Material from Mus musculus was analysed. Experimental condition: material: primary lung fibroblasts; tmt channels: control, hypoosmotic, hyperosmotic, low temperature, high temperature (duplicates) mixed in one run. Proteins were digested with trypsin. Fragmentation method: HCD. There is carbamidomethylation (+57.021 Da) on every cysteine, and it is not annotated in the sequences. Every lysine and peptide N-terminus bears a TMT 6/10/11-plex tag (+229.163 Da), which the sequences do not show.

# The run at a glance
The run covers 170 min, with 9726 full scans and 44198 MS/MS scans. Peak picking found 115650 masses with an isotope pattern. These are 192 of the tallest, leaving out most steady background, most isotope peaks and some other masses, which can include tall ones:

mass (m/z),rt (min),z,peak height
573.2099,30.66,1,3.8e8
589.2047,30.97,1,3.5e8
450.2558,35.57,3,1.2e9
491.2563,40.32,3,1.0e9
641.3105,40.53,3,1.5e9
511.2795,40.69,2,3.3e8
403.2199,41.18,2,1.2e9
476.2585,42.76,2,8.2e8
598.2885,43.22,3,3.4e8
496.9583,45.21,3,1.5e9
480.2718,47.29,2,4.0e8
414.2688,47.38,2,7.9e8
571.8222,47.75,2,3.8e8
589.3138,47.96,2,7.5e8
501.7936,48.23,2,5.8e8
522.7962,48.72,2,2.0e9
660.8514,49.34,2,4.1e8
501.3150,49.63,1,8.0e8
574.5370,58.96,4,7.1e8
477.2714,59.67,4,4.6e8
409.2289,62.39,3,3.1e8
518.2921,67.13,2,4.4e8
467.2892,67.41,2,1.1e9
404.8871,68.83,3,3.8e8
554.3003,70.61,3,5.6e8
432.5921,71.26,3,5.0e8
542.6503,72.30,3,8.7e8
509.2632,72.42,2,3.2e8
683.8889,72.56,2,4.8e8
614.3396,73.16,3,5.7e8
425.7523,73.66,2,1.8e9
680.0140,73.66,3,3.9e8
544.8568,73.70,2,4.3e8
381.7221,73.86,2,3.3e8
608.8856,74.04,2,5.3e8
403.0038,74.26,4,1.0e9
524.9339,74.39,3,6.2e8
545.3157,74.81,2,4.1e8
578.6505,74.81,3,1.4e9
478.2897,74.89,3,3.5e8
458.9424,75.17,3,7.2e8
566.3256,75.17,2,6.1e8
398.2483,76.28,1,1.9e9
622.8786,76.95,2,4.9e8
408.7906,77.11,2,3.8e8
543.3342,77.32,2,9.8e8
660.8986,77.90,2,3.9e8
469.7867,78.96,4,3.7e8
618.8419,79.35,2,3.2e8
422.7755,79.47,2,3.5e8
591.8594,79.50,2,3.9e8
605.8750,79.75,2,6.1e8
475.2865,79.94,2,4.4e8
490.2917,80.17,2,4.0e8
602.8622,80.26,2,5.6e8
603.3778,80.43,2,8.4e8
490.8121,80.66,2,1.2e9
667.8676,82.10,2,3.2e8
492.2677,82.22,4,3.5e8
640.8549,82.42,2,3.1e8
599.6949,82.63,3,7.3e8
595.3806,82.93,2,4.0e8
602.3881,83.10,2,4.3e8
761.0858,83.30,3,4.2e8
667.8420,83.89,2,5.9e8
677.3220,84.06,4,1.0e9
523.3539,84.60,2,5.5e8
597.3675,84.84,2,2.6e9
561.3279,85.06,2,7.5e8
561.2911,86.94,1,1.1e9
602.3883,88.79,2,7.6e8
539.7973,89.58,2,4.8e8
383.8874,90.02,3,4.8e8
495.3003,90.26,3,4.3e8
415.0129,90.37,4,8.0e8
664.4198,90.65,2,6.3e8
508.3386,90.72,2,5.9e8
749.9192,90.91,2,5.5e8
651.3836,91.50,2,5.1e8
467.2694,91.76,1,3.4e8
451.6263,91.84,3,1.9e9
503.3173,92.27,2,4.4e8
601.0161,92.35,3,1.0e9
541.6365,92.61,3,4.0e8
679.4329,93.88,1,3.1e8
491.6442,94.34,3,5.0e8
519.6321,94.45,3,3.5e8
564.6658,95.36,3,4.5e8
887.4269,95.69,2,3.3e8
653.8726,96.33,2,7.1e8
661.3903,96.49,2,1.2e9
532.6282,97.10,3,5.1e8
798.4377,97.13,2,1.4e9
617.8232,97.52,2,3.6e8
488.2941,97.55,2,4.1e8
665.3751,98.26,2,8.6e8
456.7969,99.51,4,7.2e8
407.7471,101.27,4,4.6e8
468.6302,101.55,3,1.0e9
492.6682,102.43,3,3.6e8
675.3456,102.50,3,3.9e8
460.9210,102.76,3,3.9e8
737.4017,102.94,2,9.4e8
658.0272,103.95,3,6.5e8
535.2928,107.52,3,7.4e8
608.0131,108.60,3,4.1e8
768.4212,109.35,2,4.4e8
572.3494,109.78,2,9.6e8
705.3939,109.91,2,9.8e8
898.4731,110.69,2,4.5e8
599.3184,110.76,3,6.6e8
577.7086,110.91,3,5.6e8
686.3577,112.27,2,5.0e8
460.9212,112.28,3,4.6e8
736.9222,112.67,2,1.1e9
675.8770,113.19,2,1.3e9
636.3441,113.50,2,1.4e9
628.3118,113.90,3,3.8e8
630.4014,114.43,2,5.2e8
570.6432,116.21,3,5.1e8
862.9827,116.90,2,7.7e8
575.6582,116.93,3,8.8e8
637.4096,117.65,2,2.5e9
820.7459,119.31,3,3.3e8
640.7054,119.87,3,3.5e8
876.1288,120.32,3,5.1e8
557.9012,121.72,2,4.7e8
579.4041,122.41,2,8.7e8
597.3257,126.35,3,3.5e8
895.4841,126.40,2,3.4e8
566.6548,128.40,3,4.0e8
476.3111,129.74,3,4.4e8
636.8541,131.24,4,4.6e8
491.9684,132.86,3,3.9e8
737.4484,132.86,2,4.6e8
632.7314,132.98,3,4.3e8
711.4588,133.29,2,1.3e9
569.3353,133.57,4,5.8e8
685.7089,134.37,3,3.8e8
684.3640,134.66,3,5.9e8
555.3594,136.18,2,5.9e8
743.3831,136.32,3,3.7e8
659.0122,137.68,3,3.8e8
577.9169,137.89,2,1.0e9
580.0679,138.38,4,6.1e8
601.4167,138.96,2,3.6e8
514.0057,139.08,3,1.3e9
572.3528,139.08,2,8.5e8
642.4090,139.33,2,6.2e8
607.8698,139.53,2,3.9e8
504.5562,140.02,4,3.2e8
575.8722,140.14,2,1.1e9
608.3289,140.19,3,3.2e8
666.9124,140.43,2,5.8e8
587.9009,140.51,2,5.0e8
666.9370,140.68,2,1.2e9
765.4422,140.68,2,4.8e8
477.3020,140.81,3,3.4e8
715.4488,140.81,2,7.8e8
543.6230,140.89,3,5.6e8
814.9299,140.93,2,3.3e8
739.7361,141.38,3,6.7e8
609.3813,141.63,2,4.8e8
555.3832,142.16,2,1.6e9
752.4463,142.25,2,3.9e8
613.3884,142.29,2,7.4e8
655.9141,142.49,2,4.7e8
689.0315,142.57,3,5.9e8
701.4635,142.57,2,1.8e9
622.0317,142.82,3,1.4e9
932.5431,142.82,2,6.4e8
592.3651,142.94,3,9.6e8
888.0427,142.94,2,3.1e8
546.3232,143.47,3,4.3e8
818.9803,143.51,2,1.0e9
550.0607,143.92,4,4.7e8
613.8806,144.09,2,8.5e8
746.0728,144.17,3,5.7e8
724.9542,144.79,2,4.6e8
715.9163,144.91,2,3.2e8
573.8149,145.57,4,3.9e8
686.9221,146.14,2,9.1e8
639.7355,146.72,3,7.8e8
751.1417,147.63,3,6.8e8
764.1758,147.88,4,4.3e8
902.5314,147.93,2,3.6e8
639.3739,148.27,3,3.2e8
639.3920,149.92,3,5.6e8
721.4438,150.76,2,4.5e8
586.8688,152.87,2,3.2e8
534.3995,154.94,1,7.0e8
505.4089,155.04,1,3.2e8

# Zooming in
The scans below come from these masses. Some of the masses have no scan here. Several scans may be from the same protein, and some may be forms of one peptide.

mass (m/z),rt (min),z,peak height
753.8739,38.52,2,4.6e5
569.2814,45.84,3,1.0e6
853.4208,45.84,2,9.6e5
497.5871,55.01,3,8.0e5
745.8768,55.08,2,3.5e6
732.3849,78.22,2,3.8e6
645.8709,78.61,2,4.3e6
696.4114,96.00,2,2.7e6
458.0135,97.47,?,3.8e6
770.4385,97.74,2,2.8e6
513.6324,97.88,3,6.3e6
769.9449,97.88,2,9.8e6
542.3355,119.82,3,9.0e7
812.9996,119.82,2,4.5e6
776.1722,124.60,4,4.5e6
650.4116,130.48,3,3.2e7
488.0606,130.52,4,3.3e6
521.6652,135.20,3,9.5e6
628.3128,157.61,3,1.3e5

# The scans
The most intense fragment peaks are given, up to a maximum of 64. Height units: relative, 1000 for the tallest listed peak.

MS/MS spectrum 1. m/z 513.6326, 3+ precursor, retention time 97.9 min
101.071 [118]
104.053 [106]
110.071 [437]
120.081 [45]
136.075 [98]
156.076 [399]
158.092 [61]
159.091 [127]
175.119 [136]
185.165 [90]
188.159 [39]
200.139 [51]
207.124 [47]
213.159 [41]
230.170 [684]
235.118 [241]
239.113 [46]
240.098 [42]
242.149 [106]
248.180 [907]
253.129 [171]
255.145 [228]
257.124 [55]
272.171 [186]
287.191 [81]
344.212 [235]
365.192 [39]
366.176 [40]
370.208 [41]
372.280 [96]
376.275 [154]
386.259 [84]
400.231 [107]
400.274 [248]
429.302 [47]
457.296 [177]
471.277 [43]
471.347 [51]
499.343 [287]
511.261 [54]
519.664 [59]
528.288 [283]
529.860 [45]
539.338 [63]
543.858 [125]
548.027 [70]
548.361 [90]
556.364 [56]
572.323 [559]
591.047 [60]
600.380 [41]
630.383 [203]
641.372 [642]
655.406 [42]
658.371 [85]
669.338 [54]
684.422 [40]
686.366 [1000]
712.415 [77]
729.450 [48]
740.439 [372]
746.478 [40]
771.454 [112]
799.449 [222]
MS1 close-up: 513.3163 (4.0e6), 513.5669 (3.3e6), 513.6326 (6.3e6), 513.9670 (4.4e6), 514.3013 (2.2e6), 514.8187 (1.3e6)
Proposed sequence: NLDNIVLQQPR
Probability: 99%
Peak assignments: y1 +R 175.119 | y2 +P 272.171 | y3 +Q 400.231 | y4 +Q 528.288 | y5 +L 641.372 | y6 +V 740.439 | b1 +N 344.212 | b2 +L 457.296 | b3 +D 572.323 | b4 +N 686.366 | b5 +I 799.449 | y1-NH3 158.092 | y2-NH3 255.145 | y4-NH3 511.261 | b4-NH3 669.338 | a2 429.302 | a4 658.371 | a5 771.454 | int(IV-CO) 185.165 | int(IV) 213.159 | int(LQ) 242.149 | int(QQ) 257.124 | int(LQQ) 370.208 | immonium Q 101.071 | cleaved tag 230.170

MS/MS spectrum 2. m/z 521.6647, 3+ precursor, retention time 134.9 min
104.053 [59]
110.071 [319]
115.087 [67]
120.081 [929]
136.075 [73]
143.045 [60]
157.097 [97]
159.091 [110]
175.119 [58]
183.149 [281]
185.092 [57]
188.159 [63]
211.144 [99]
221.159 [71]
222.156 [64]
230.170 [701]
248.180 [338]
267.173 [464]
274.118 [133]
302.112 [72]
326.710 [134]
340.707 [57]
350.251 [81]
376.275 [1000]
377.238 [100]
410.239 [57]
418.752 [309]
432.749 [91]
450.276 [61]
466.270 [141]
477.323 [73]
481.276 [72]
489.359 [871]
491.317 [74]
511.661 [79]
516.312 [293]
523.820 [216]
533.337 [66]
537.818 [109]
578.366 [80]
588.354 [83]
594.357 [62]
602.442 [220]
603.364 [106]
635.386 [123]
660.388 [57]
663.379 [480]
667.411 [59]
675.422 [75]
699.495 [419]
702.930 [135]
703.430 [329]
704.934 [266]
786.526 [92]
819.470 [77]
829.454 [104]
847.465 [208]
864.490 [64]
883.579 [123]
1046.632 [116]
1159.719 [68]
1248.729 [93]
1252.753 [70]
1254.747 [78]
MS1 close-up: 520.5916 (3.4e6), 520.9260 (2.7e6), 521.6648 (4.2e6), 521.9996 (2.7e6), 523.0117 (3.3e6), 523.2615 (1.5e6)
Proposed sequence: FRFPSPILK
Probability: 99%
Peak assignments: y1 +K 376.275 | y2 +L 489.359 | y3 +I 602.442 | y4 +P 699.495 | y4(2+) 350.251 | y5 +S 786.526 | y6 +P 883.579 | b1 +F 377.238 | b2 +R 533.337 | b2(2+) 267.173 | b3(2+) +F 340.707 | b5 +PS 864.490 | b5(2+) 432.749 | b6(2+) +P 481.276 | b7(2+) +I 537.818 | b8(2+) +L 594.357 | b2-NH3 516.312 | b3-NH3 663.379 | b5-NH3 847.465 | int(PS-CO) 157.097 | int(PI-CO) 183.149 | int(PS) 185.092 | int(PI) 211.144 | immonium F 120.081 | cleaved tag 230.170

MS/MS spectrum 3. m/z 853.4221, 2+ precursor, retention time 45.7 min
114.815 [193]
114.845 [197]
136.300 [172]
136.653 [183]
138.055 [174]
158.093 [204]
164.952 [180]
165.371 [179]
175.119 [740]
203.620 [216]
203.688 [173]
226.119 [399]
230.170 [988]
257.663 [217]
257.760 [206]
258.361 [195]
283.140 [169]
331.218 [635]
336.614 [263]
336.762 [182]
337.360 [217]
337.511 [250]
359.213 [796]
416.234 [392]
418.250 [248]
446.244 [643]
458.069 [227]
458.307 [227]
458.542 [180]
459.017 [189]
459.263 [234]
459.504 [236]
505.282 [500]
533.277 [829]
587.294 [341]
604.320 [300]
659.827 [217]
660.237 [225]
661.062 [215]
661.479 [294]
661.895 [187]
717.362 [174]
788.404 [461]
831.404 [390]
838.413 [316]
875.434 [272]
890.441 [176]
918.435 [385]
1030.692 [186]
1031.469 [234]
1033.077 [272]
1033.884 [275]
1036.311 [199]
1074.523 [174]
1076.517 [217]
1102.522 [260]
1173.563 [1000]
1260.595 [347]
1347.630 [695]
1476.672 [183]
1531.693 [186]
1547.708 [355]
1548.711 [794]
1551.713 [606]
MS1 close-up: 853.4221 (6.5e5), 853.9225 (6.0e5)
Proposed sequence: ESSPSNSPSPQGFR
Probability: 99%
Peak assignments: y1 +R 175.119 | y5 604.320 | y7 +PS 788.404 | y8 +S 875.434 | y10 +SN 1076.517 | y11 +P 1173.563 | y12 +S 1260.595 | y13 +S 1347.630 | b1 +E 359.213 | b2 +S 446.244 | b3 +S 533.277 | b5 +PS 717.362 | b6 +N 831.404 | b7 +S 918.435 | b9 +PS 1102.522 | y1-NH3 158.093 | a1 331.218 | a2 418.250 | a3 505.282 | a7 890.441 | a9 1074.523 | int(PQ) 226.119 | int(PQG) 283.140 | cleaved tag 230.170

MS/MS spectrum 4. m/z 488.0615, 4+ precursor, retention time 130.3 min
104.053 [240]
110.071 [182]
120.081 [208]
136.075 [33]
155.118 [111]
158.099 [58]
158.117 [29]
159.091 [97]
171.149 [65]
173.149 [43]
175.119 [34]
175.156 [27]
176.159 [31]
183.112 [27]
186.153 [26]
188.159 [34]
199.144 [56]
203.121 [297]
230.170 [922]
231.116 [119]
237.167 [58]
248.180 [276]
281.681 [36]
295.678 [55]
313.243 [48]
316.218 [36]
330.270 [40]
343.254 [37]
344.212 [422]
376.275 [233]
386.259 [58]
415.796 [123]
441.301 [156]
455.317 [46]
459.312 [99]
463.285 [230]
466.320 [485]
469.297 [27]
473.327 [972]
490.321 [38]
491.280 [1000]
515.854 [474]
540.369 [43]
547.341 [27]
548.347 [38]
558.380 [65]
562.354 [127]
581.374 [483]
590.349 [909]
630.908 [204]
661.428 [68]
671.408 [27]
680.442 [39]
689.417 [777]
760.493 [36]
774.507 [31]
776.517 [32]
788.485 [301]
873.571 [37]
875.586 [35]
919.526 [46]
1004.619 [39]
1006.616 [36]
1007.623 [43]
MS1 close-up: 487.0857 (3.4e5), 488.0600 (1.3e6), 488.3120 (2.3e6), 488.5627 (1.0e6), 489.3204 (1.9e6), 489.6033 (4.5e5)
Proposed sequence: NFVVVMVTKPK
Probability: 99%
Peak assignments: y1 +K 376.275 | y2 +P 473.327 | y2(2+) 237.167 | y3(2+) +K 415.796 | y4(2+) +T 466.320 | y5(2+) +V 515.854 | y6(2+) +M 581.374 | y7(2+) +V 630.908 | y8(2+) +V 680.442 | b1 +N 344.212 | b2 +F 491.280 | b3 +V 590.349 | b4 +V 689.417 | b5 +V 788.485 | b6 +M 919.526 | y2-H2O 455.317 | b4-H2O 671.408 | a1 316.218 | a2 463.285 | a3 562.354 | a5 760.493 | int(VV-CO) 171.149 | int(VV) 199.144 | int(VM-CO) 203.121 | int(VM) 231.116 | int(TK-H2O) 441.301 | int(TK) 459.312 | int(VTK-H2O) 540.369 | int(VTK) 558.380 | immonium M 104.053 | immonium F 120.081 | cleaved tag 230.170

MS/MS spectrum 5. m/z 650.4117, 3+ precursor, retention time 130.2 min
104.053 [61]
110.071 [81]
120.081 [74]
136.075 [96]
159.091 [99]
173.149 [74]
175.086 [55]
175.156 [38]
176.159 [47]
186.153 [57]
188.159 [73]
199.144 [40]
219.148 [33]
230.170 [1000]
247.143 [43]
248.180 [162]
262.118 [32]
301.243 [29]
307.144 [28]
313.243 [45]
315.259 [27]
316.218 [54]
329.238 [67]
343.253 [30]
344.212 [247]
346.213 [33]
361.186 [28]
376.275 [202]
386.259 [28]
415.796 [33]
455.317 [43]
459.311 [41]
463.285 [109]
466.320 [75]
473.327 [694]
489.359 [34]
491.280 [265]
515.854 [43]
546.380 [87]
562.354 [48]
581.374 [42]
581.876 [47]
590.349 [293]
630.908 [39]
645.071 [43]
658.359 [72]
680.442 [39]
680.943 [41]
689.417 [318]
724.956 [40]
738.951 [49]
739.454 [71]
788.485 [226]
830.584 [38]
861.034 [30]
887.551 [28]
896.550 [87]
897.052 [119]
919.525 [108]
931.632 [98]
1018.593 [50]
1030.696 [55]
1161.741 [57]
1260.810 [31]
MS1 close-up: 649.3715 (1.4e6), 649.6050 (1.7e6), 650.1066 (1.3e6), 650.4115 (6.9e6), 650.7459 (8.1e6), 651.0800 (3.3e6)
Same neutral mass as scan 4, in a different charge state and at about the same time. Shared peaks include scan 4's y1, y2, y3(2+), y4(2+), y5(2+), y6(2+), y7(2+) and y8(2+).
Proposed sequence: NFVVVMVTKPK
Probability: 99%
Peak assignments: y1 +K 376.275 | y2 +P 473.327 | y3 +K 830.584 | y3(2+) 415.796 | y4 +T 931.632 | y4(2+) 466.320 | y5 +V 1030.696 | y5(2+) 515.854 | y6 +M 1161.741 | y6(2+) 581.374 | y7 +V 1260.810 | y7(2+) 630.908 | y8(2+) +V 680.442 | b1 +N 344.212 | b2 +F 491.280 | b3 +V 590.349 | b4 +V 689.417 | b5 +V 788.485 | b6 +M 919.525 | b7 +V 1018.593 | b9(2+) +TK 738.951 | y2-H2O 455.317 | a1 316.218 | a2 463.285 | a3 562.354 | int(VV) 199.144 | int(FV-CO) 219.148 | int(FV) 247.143 | int(FVV) 346.213 | int(TK) 459.311 | immonium M 104.053 | immonium F 120.081 | cleaved tag 230.170 | y6(2+) 13C 581.876 | y8(2+) 13C 680.943 | b9(2+) 13C 739.454

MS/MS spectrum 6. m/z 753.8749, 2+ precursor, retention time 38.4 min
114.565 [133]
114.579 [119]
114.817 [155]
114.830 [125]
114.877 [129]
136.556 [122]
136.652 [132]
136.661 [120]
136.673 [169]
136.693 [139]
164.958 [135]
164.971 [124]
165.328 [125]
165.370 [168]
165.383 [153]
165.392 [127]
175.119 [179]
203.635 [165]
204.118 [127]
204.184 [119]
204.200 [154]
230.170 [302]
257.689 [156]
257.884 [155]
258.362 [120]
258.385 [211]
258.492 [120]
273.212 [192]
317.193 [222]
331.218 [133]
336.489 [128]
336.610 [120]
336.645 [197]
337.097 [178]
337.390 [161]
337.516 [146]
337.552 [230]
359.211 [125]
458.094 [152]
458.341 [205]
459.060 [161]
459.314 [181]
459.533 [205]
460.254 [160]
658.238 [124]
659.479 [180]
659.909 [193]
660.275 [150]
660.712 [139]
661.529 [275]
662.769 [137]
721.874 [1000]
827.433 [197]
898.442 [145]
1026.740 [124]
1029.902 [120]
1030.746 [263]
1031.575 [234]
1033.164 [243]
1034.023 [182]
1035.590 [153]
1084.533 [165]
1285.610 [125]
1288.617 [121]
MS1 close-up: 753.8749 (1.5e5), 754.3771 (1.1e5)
Proposed sequence: ESM(ox)SPANVEAAR
Probability: 90%
Peak assignments: y1 +R 175.119 | y3 +AA 317.193 | y8 827.433 | b1 +E 359.211 | y11-CH4SO 1084.533 | b7-CH4SO 898.442 | a1 331.218 | prec-CH4SO(2+) 721.874 | cleaved tag 230.170

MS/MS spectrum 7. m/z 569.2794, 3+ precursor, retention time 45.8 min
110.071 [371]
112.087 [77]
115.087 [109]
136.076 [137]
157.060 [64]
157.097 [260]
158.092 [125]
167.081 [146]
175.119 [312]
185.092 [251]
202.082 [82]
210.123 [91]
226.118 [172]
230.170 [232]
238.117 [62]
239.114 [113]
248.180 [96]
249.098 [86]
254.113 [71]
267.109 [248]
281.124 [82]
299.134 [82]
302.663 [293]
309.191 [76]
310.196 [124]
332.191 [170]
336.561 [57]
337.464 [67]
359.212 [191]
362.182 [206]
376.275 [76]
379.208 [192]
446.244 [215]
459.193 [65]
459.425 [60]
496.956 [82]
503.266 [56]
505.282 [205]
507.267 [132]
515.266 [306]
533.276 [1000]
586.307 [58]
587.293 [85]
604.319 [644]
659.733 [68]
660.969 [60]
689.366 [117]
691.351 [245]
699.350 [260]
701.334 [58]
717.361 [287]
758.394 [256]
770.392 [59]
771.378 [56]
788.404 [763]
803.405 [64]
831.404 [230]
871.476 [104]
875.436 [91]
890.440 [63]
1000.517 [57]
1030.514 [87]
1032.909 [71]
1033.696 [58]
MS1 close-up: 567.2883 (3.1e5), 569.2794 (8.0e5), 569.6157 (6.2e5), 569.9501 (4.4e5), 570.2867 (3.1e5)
The same neutral mass as scan 3, at another charge and at about the same time. The peaks in common include scan 3's b2, b3, b5, b6, y1, y5, y7 and y8.
Proposed sequence: ESSPSNSPSPQGFR
Probability: 99%
Peak assignments: y1 +R 175.119 | y3 +GF 379.208 | y4 +Q 507.267 | y5 +P 604.319 | y5(2+) 302.663 | y6 +S 691.351 | y7 +P 788.404 | y8 +S 875.436 | b1 +E 359.212 | b2 +S 446.244 | b3 +S 533.276 | b5 +PS 717.361 | b6 +N 831.404 | y1-NH3 158.092 | y3-NH3 362.182 | y7-H2O 770.392 | y7-NH3 771.378 | b3-H2O 515.266 | b5-H2O 699.350 | a3 505.282 | a5 689.366 | a6 803.405 | int(SP-CO) 157.097 | int(SP-H2O) 167.081 | int(SP) 185.092 | int(SN) 202.082 | int(PQ) 226.118 | int(PSN-H2O) 281.124 | int(PSN) 299.134 | immonium R-NH3 112.087 | cleaved tag 230.170

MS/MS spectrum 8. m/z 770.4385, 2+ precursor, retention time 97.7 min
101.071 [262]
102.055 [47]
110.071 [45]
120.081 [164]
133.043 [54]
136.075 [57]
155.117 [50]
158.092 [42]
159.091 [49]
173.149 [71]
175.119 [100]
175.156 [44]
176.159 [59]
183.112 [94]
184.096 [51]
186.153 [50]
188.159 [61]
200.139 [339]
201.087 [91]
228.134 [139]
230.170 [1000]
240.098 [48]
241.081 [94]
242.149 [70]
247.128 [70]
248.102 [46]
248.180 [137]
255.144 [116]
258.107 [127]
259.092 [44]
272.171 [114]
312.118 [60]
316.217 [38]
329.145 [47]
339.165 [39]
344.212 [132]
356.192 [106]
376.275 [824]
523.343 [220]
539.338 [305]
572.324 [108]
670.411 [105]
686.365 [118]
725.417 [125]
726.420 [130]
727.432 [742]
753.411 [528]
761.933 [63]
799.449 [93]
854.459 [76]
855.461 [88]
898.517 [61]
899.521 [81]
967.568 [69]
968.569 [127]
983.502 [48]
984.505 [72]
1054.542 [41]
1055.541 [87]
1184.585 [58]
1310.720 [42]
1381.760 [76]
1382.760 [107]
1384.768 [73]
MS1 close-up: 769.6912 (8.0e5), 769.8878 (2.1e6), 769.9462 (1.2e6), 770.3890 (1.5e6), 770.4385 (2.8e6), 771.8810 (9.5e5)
Proposed sequence: NLDNIVLQQPR picked at isotope +1
Probability: 40%
Alternative assignments: NLDNIVLQQ(deam)PR (25%); NLDNIVLQ(deam)QPR (15%)
Peak assignments (best match): y1 +R 175.119 | y2 +P 272.171 | y8 967.568 | b1 +N 344.212 | b3 +LD 572.324 | b4 +N 686.365 | b5 +I 799.449 | b6 +V 898.517 | y1-NH3 158.092 | y2-NH3 255.144 | a1 316.217 | immonium Q 101.071 | cleaved tag 230.170 | b6 13C 899.521 | y8 13C 968.569

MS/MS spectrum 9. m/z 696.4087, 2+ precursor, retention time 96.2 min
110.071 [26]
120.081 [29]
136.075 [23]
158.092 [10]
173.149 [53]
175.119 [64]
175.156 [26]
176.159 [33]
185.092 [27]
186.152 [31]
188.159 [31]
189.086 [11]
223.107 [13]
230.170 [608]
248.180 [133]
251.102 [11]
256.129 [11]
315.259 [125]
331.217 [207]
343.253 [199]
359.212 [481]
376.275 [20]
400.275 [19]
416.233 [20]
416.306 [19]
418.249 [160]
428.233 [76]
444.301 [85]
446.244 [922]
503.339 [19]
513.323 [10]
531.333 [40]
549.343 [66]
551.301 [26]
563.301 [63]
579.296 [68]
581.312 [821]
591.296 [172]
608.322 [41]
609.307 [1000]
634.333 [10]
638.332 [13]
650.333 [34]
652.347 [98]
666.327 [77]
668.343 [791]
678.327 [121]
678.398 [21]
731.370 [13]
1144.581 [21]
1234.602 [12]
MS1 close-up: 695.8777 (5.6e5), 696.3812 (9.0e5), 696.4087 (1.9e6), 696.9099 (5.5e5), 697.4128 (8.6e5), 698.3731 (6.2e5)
Proposed sequence: not identified

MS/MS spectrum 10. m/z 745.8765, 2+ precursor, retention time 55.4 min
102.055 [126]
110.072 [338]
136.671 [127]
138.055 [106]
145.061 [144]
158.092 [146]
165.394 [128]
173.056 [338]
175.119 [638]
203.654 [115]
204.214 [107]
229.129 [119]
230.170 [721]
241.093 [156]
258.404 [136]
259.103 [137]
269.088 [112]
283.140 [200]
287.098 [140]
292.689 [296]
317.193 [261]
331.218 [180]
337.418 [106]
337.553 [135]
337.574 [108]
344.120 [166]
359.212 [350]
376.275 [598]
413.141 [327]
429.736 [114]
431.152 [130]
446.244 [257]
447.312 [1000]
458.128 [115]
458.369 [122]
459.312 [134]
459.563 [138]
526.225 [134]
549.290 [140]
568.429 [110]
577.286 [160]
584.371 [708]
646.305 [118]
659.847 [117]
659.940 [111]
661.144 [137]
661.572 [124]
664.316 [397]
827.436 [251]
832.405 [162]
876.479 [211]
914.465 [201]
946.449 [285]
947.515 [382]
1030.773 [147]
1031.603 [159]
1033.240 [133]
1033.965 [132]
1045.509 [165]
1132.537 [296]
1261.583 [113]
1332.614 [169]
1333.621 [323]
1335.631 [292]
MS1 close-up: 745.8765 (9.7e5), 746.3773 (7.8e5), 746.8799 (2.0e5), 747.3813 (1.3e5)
Against scan 6, this peptide measures about 16.00 Da lighter. Shared peaks include that scan's b1, y1, y3 and y8.
Proposed sequence: ESMSPANVEAAR
Probability: 99%
Peak assignments: y1 +R 175.119 | y3 +AA 317.193 | y8 827.436 | y9 +S 914.465 | y11 +SM 1132.537 | b1 +E 359.212 | b2 +S 446.244 | b3 +M 577.286 | b4 +S 664.316 | b6 +PA 832.405 | b7 +N 946.449 | b8 +V 1045.509 | y1-NH3 158.092 | y2-NH3 229.129 | b4-H2O 646.305 | a1 331.218 | a3 549.290 | int(PAN) 283.140 | immonium E 102.055 | cleaved tag 230.170

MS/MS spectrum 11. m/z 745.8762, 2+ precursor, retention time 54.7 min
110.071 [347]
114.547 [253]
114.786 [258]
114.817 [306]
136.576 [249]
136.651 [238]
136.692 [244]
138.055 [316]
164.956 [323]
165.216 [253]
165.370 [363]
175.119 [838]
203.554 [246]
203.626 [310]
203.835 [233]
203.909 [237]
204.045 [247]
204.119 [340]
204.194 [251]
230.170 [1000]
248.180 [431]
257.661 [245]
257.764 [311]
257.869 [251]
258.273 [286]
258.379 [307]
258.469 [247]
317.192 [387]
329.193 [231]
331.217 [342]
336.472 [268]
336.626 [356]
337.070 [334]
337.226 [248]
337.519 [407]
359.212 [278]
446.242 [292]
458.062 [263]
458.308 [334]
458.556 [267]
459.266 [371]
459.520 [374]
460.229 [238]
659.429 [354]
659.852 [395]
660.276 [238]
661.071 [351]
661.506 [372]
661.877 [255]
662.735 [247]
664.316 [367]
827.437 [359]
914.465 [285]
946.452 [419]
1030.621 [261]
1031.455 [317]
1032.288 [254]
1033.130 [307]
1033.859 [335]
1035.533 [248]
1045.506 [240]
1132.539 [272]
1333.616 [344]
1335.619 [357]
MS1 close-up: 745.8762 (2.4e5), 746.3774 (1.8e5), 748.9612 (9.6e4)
The same precursor as scan 10. The peaks in common include that scan's b4, b7, b8, y1, y3, y8, y9 and y11.
Proposed sequence: ESMSPANVEAAR
Probability: 99%
Peak assignments: y1 +R 175.119 | y3 +AA 317.192 | y8 827.437 | y9 +S 914.465 | y11 +SM 1132.539 | b1 +E 359.212 | b2 +S 446.242 | b4 +MS 664.316 | b7 +PAN 946.452 | b8 +V 1045.506 | a1 331.217 | cleaved tag 230.170

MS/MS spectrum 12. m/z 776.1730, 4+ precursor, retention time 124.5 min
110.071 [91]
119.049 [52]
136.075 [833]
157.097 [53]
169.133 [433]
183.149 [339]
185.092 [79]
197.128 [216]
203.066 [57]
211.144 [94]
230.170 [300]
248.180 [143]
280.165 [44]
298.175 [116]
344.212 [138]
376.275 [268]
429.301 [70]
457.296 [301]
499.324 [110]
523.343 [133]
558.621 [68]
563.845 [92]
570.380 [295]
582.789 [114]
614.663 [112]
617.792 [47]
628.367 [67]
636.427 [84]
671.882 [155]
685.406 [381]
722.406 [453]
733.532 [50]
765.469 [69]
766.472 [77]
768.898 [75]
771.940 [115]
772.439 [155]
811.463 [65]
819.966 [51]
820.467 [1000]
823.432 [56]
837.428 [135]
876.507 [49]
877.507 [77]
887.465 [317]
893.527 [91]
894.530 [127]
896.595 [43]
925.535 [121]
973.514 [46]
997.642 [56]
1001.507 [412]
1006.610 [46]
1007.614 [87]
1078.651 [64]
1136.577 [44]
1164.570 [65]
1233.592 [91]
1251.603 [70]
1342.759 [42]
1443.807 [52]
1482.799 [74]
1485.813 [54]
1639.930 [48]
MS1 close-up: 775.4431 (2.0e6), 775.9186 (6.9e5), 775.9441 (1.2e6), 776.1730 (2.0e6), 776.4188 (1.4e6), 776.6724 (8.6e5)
Proposed sequence: NILDSDNYSPIPVTSEETYKK picked at isotope +1
Probability: 99%
Peak assignments: y1 +K 376.275 | y2 +K 733.532 | y3 +Y 896.595 | y4 +T 997.642 | y4(2+) 499.324 | y5(2+) +E 563.845 | y6(2+) +E 628.367 | y7 +S 1342.759 | y7(2+) 671.882 | y8 +T 1443.807 | y8(2+) 722.406 | y9(2+) +V 771.940 | y10 +P 1639.930 | y10(2+) 820.467 | y12(2+) +PI 925.535 | b1 +N 344.212 | b2 +I 457.296 | b3 +L 570.380 | b4 +D 685.406 | b5 +S 772.439 | b6 +D 887.465 | b7 +N 1001.507 | b8 +Y 1164.570 | b9 +S 1251.603 | y10-H2O(2+) 811.463 | b9-H2O 1233.592 | a2 429.301 | a7 973.514 | a8 1136.577 | int(SP-CO) 157.097 | int(PV-CO) 169.133 | int(PI-CO) 183.149 | int(SP) 185.092 | int(PV) 197.128 | int(DS) 203.066 | int(PI) 211.144 | int(SPI-H2O) 280.165 | int(SPI) 298.175 | immonium Y 136.075 | cleaved tag 230.170

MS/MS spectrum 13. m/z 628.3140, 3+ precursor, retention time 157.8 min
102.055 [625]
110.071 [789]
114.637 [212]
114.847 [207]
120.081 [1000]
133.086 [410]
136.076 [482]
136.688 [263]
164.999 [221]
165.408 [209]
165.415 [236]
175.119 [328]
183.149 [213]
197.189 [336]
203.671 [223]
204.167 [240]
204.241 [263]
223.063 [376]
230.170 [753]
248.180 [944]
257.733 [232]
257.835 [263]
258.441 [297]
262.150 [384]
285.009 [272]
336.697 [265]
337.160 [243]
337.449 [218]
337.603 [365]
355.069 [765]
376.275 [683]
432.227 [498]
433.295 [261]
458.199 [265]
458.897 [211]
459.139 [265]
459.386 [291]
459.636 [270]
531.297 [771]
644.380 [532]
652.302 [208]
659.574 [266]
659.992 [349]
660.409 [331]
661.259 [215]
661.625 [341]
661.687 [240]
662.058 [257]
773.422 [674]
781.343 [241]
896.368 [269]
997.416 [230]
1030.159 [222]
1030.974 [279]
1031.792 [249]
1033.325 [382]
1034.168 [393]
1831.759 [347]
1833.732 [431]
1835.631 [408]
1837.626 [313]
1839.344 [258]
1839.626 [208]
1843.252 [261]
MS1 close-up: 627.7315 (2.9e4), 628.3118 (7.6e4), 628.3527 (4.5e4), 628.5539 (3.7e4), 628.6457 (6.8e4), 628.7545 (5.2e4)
Proposed sequence: unassigned

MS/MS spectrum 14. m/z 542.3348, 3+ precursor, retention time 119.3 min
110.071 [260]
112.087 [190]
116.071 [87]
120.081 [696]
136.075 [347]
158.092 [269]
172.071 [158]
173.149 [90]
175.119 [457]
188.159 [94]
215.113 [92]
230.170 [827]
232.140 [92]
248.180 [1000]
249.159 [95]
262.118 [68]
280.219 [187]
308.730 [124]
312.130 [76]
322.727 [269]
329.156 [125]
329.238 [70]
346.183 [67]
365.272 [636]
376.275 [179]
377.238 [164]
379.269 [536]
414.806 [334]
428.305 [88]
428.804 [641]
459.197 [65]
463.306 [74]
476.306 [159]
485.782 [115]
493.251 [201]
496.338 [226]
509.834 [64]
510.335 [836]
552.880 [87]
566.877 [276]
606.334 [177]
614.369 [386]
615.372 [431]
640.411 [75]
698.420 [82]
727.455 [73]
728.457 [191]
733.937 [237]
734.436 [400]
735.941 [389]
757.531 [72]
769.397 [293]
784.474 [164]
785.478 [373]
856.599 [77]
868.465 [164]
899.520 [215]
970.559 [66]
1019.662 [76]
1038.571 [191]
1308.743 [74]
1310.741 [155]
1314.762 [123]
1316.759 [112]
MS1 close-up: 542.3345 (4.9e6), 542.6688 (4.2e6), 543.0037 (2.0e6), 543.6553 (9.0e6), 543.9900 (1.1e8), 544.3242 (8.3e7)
Proposed sequence: KGLVYIFNGR
Probability: 99%
Peak assignments: y1 +R 175.119 | y2 +G 232.140 | y3 +N 346.183 | y4 +F 493.251 | y5 +I 606.334 | y6 +Y 769.397 | y7 +V 868.465 | y9 +GL 1038.571 | b2(2+) +KG 322.727 | b3 +L 757.531 | b3(2+) 379.269 | b4 +V 856.599 | b4(2+) 428.804 | b5 +Y 1019.662 | b5(2+) 510.335 | b6(2+) +I 566.877 | b7(2+) +F 640.411 | y1-NH3 158.092 | y2-NH3 215.113 | y3-NH3 329.156 | int(NG) 172.071 | int(FN) 262.118 | immonium R-NH3 112.087 | immonium F 120.081 | immonium Y 136.075 | cleaved tag 230.170

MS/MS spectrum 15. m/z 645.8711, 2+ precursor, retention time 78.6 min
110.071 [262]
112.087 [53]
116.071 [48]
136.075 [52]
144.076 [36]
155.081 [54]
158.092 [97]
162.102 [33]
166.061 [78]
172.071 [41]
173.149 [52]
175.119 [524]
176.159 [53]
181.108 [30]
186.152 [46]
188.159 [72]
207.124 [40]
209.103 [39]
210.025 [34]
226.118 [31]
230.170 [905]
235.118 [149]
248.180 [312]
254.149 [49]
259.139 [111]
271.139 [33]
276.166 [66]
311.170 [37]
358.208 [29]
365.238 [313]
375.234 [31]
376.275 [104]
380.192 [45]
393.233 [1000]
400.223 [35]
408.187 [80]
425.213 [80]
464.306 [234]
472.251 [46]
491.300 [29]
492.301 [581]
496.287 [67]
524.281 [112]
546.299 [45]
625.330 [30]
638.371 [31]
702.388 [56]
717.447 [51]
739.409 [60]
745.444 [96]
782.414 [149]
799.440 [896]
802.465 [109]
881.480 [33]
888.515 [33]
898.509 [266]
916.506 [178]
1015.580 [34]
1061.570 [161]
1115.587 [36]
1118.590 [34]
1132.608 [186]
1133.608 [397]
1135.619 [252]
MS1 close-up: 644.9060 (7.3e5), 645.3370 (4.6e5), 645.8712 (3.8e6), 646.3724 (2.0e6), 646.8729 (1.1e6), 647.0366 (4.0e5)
Proposed sequence: YVPGVGNVTR
Probability: 99%
Peak assignments: y1 +R 175.119 | y2 +T 276.166 | y3 +V 375.234 | y5 +GN 546.299 | y7 +GV 702.388 | y8 +P 799.440 | y8(2+) 400.223 | y9 +V 898.509 | b1 +Y 393.233 | b2 +V 492.301 | b5 +PGV 745.444 | b6 +G 802.465 | b7 +N 916.506 | b8 +V 1015.580 | y1-NH3 158.092 | y2-NH3 259.139 | y3-NH3 358.208 | y4-NH3 472.251 | y8-NH3 782.414 | y9-NH3 881.480 | a1 365.238 | a2 464.306 | a5 717.447 | a7 888.515 | int(GN-CO) 144.076 | int(PG) 155.081 | int(GN) 172.071 | int(VPG) 254.149 | int(VGN) 271.139 | int(PGVG) 311.170 | int(PGVGN) 425.213 | int(PGVGNV) 524.281 | immonium R-NH3 112.087 | immonium Y 136.075 | cleaved tag 230.170

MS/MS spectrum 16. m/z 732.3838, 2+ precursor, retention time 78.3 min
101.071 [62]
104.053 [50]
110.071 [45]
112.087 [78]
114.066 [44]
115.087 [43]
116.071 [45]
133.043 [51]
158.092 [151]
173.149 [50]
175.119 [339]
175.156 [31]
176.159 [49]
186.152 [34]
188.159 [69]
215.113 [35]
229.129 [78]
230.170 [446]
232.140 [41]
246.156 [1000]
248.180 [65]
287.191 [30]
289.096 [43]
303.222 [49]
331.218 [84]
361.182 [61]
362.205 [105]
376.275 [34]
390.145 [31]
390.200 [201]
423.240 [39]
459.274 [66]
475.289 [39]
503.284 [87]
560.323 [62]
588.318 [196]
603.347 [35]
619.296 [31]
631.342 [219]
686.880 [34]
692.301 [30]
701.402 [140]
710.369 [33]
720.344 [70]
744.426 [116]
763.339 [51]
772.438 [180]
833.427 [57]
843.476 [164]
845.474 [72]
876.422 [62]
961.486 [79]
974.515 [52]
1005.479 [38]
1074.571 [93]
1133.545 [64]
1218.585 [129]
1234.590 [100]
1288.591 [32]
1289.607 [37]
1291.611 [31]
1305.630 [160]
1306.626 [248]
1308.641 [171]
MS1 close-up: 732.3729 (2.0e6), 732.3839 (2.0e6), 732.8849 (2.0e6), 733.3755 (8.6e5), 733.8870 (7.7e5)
Proposed sequence: CLQITCQVGR
Probability: 99%
Peak assignments: y1 +R 175.119 | y2 +G 232.140 | y5 +CQV 619.296 | y6 +T 720.344 | y7 +I 833.427 | y8 +Q 961.486 | y9 +L 1074.571 | b1 +C 390.200 | b2 +L 503.284 | b3 +Q 631.342 | b4 +I 744.426 | b5 +T 845.474 | y1-NH3 158.092 | y2-NH3 215.113 | a1 362.205 | a2 475.289 | a3 603.347 | int(TCQ) 390.145 | immonium Q 101.071 | immonium R-NH3 112.087 | immonium C(cam) 133.043 | cleaved tag 230.170

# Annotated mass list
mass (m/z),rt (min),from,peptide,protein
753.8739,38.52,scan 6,ESM(ox)SPANVEAAR,Rab11fip1
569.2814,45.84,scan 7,ESSPSNSPSPQGFR,Rab11fip1
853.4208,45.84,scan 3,ESSPSNSPSPQGFR,Rab11fip1
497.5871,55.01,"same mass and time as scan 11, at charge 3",ESMSPANVEAAR,Rab11fip1
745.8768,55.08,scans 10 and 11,ESMSPANVEAAR,Rab11fip1
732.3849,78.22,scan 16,CLQITCQVGR,Itgav
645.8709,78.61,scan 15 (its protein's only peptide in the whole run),YVPGVGNVTR,Ubr1 (rests on one peptide)
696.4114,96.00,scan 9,not assigned,-
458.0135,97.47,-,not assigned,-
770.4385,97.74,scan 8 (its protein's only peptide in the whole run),NLDNIVLQQPR picked at isotope +1 (modification uncertain),Exoc6b (rests on one peptide)
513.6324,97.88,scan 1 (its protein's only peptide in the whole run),NLDNIVLQQPR,Exoc6b (rests on one peptide)
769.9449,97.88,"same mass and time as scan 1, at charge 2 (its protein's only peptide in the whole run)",NLDNIVLQQPR,Exoc6b (rests on one peptide)
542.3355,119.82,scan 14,KGLVYIFNGR,Itgav
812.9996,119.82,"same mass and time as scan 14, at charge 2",KGLVYIFNGR,Itgav
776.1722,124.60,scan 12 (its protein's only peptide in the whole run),NILDSDNYSPIPVTSEETYKK picked at isotope +1,Exoc6b (rests on one peptide)
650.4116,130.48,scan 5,NFVVVMVTKPK,Rad23b
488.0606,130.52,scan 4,NFVVVMVTKPK,Rad23b
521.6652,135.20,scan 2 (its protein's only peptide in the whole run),FRFPSPILK,Rbbp5 (rests on one peptide)
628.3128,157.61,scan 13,not assigned,-

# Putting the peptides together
- Scans 1, 8 and 12: 2 peptides of Exocyst complex component 6B (Exoc6b, A6H5Z3). These scans cover residues 228-238 and 446-466 of its 810 residues.
- Scans 3, 6, 7, 10 and 11: 2 peptides of Rab11 family-interacting protein 1 (Rab11fip1, Q9D620). These scans cover residues 338-351 and 409-420 of its 645 residues.
- Scans 14 and 16: 2 peptides of Integrin alpha-V (Itgav, P43406). These scans cover residues 400-409 and 905-914 of its 1044 residues.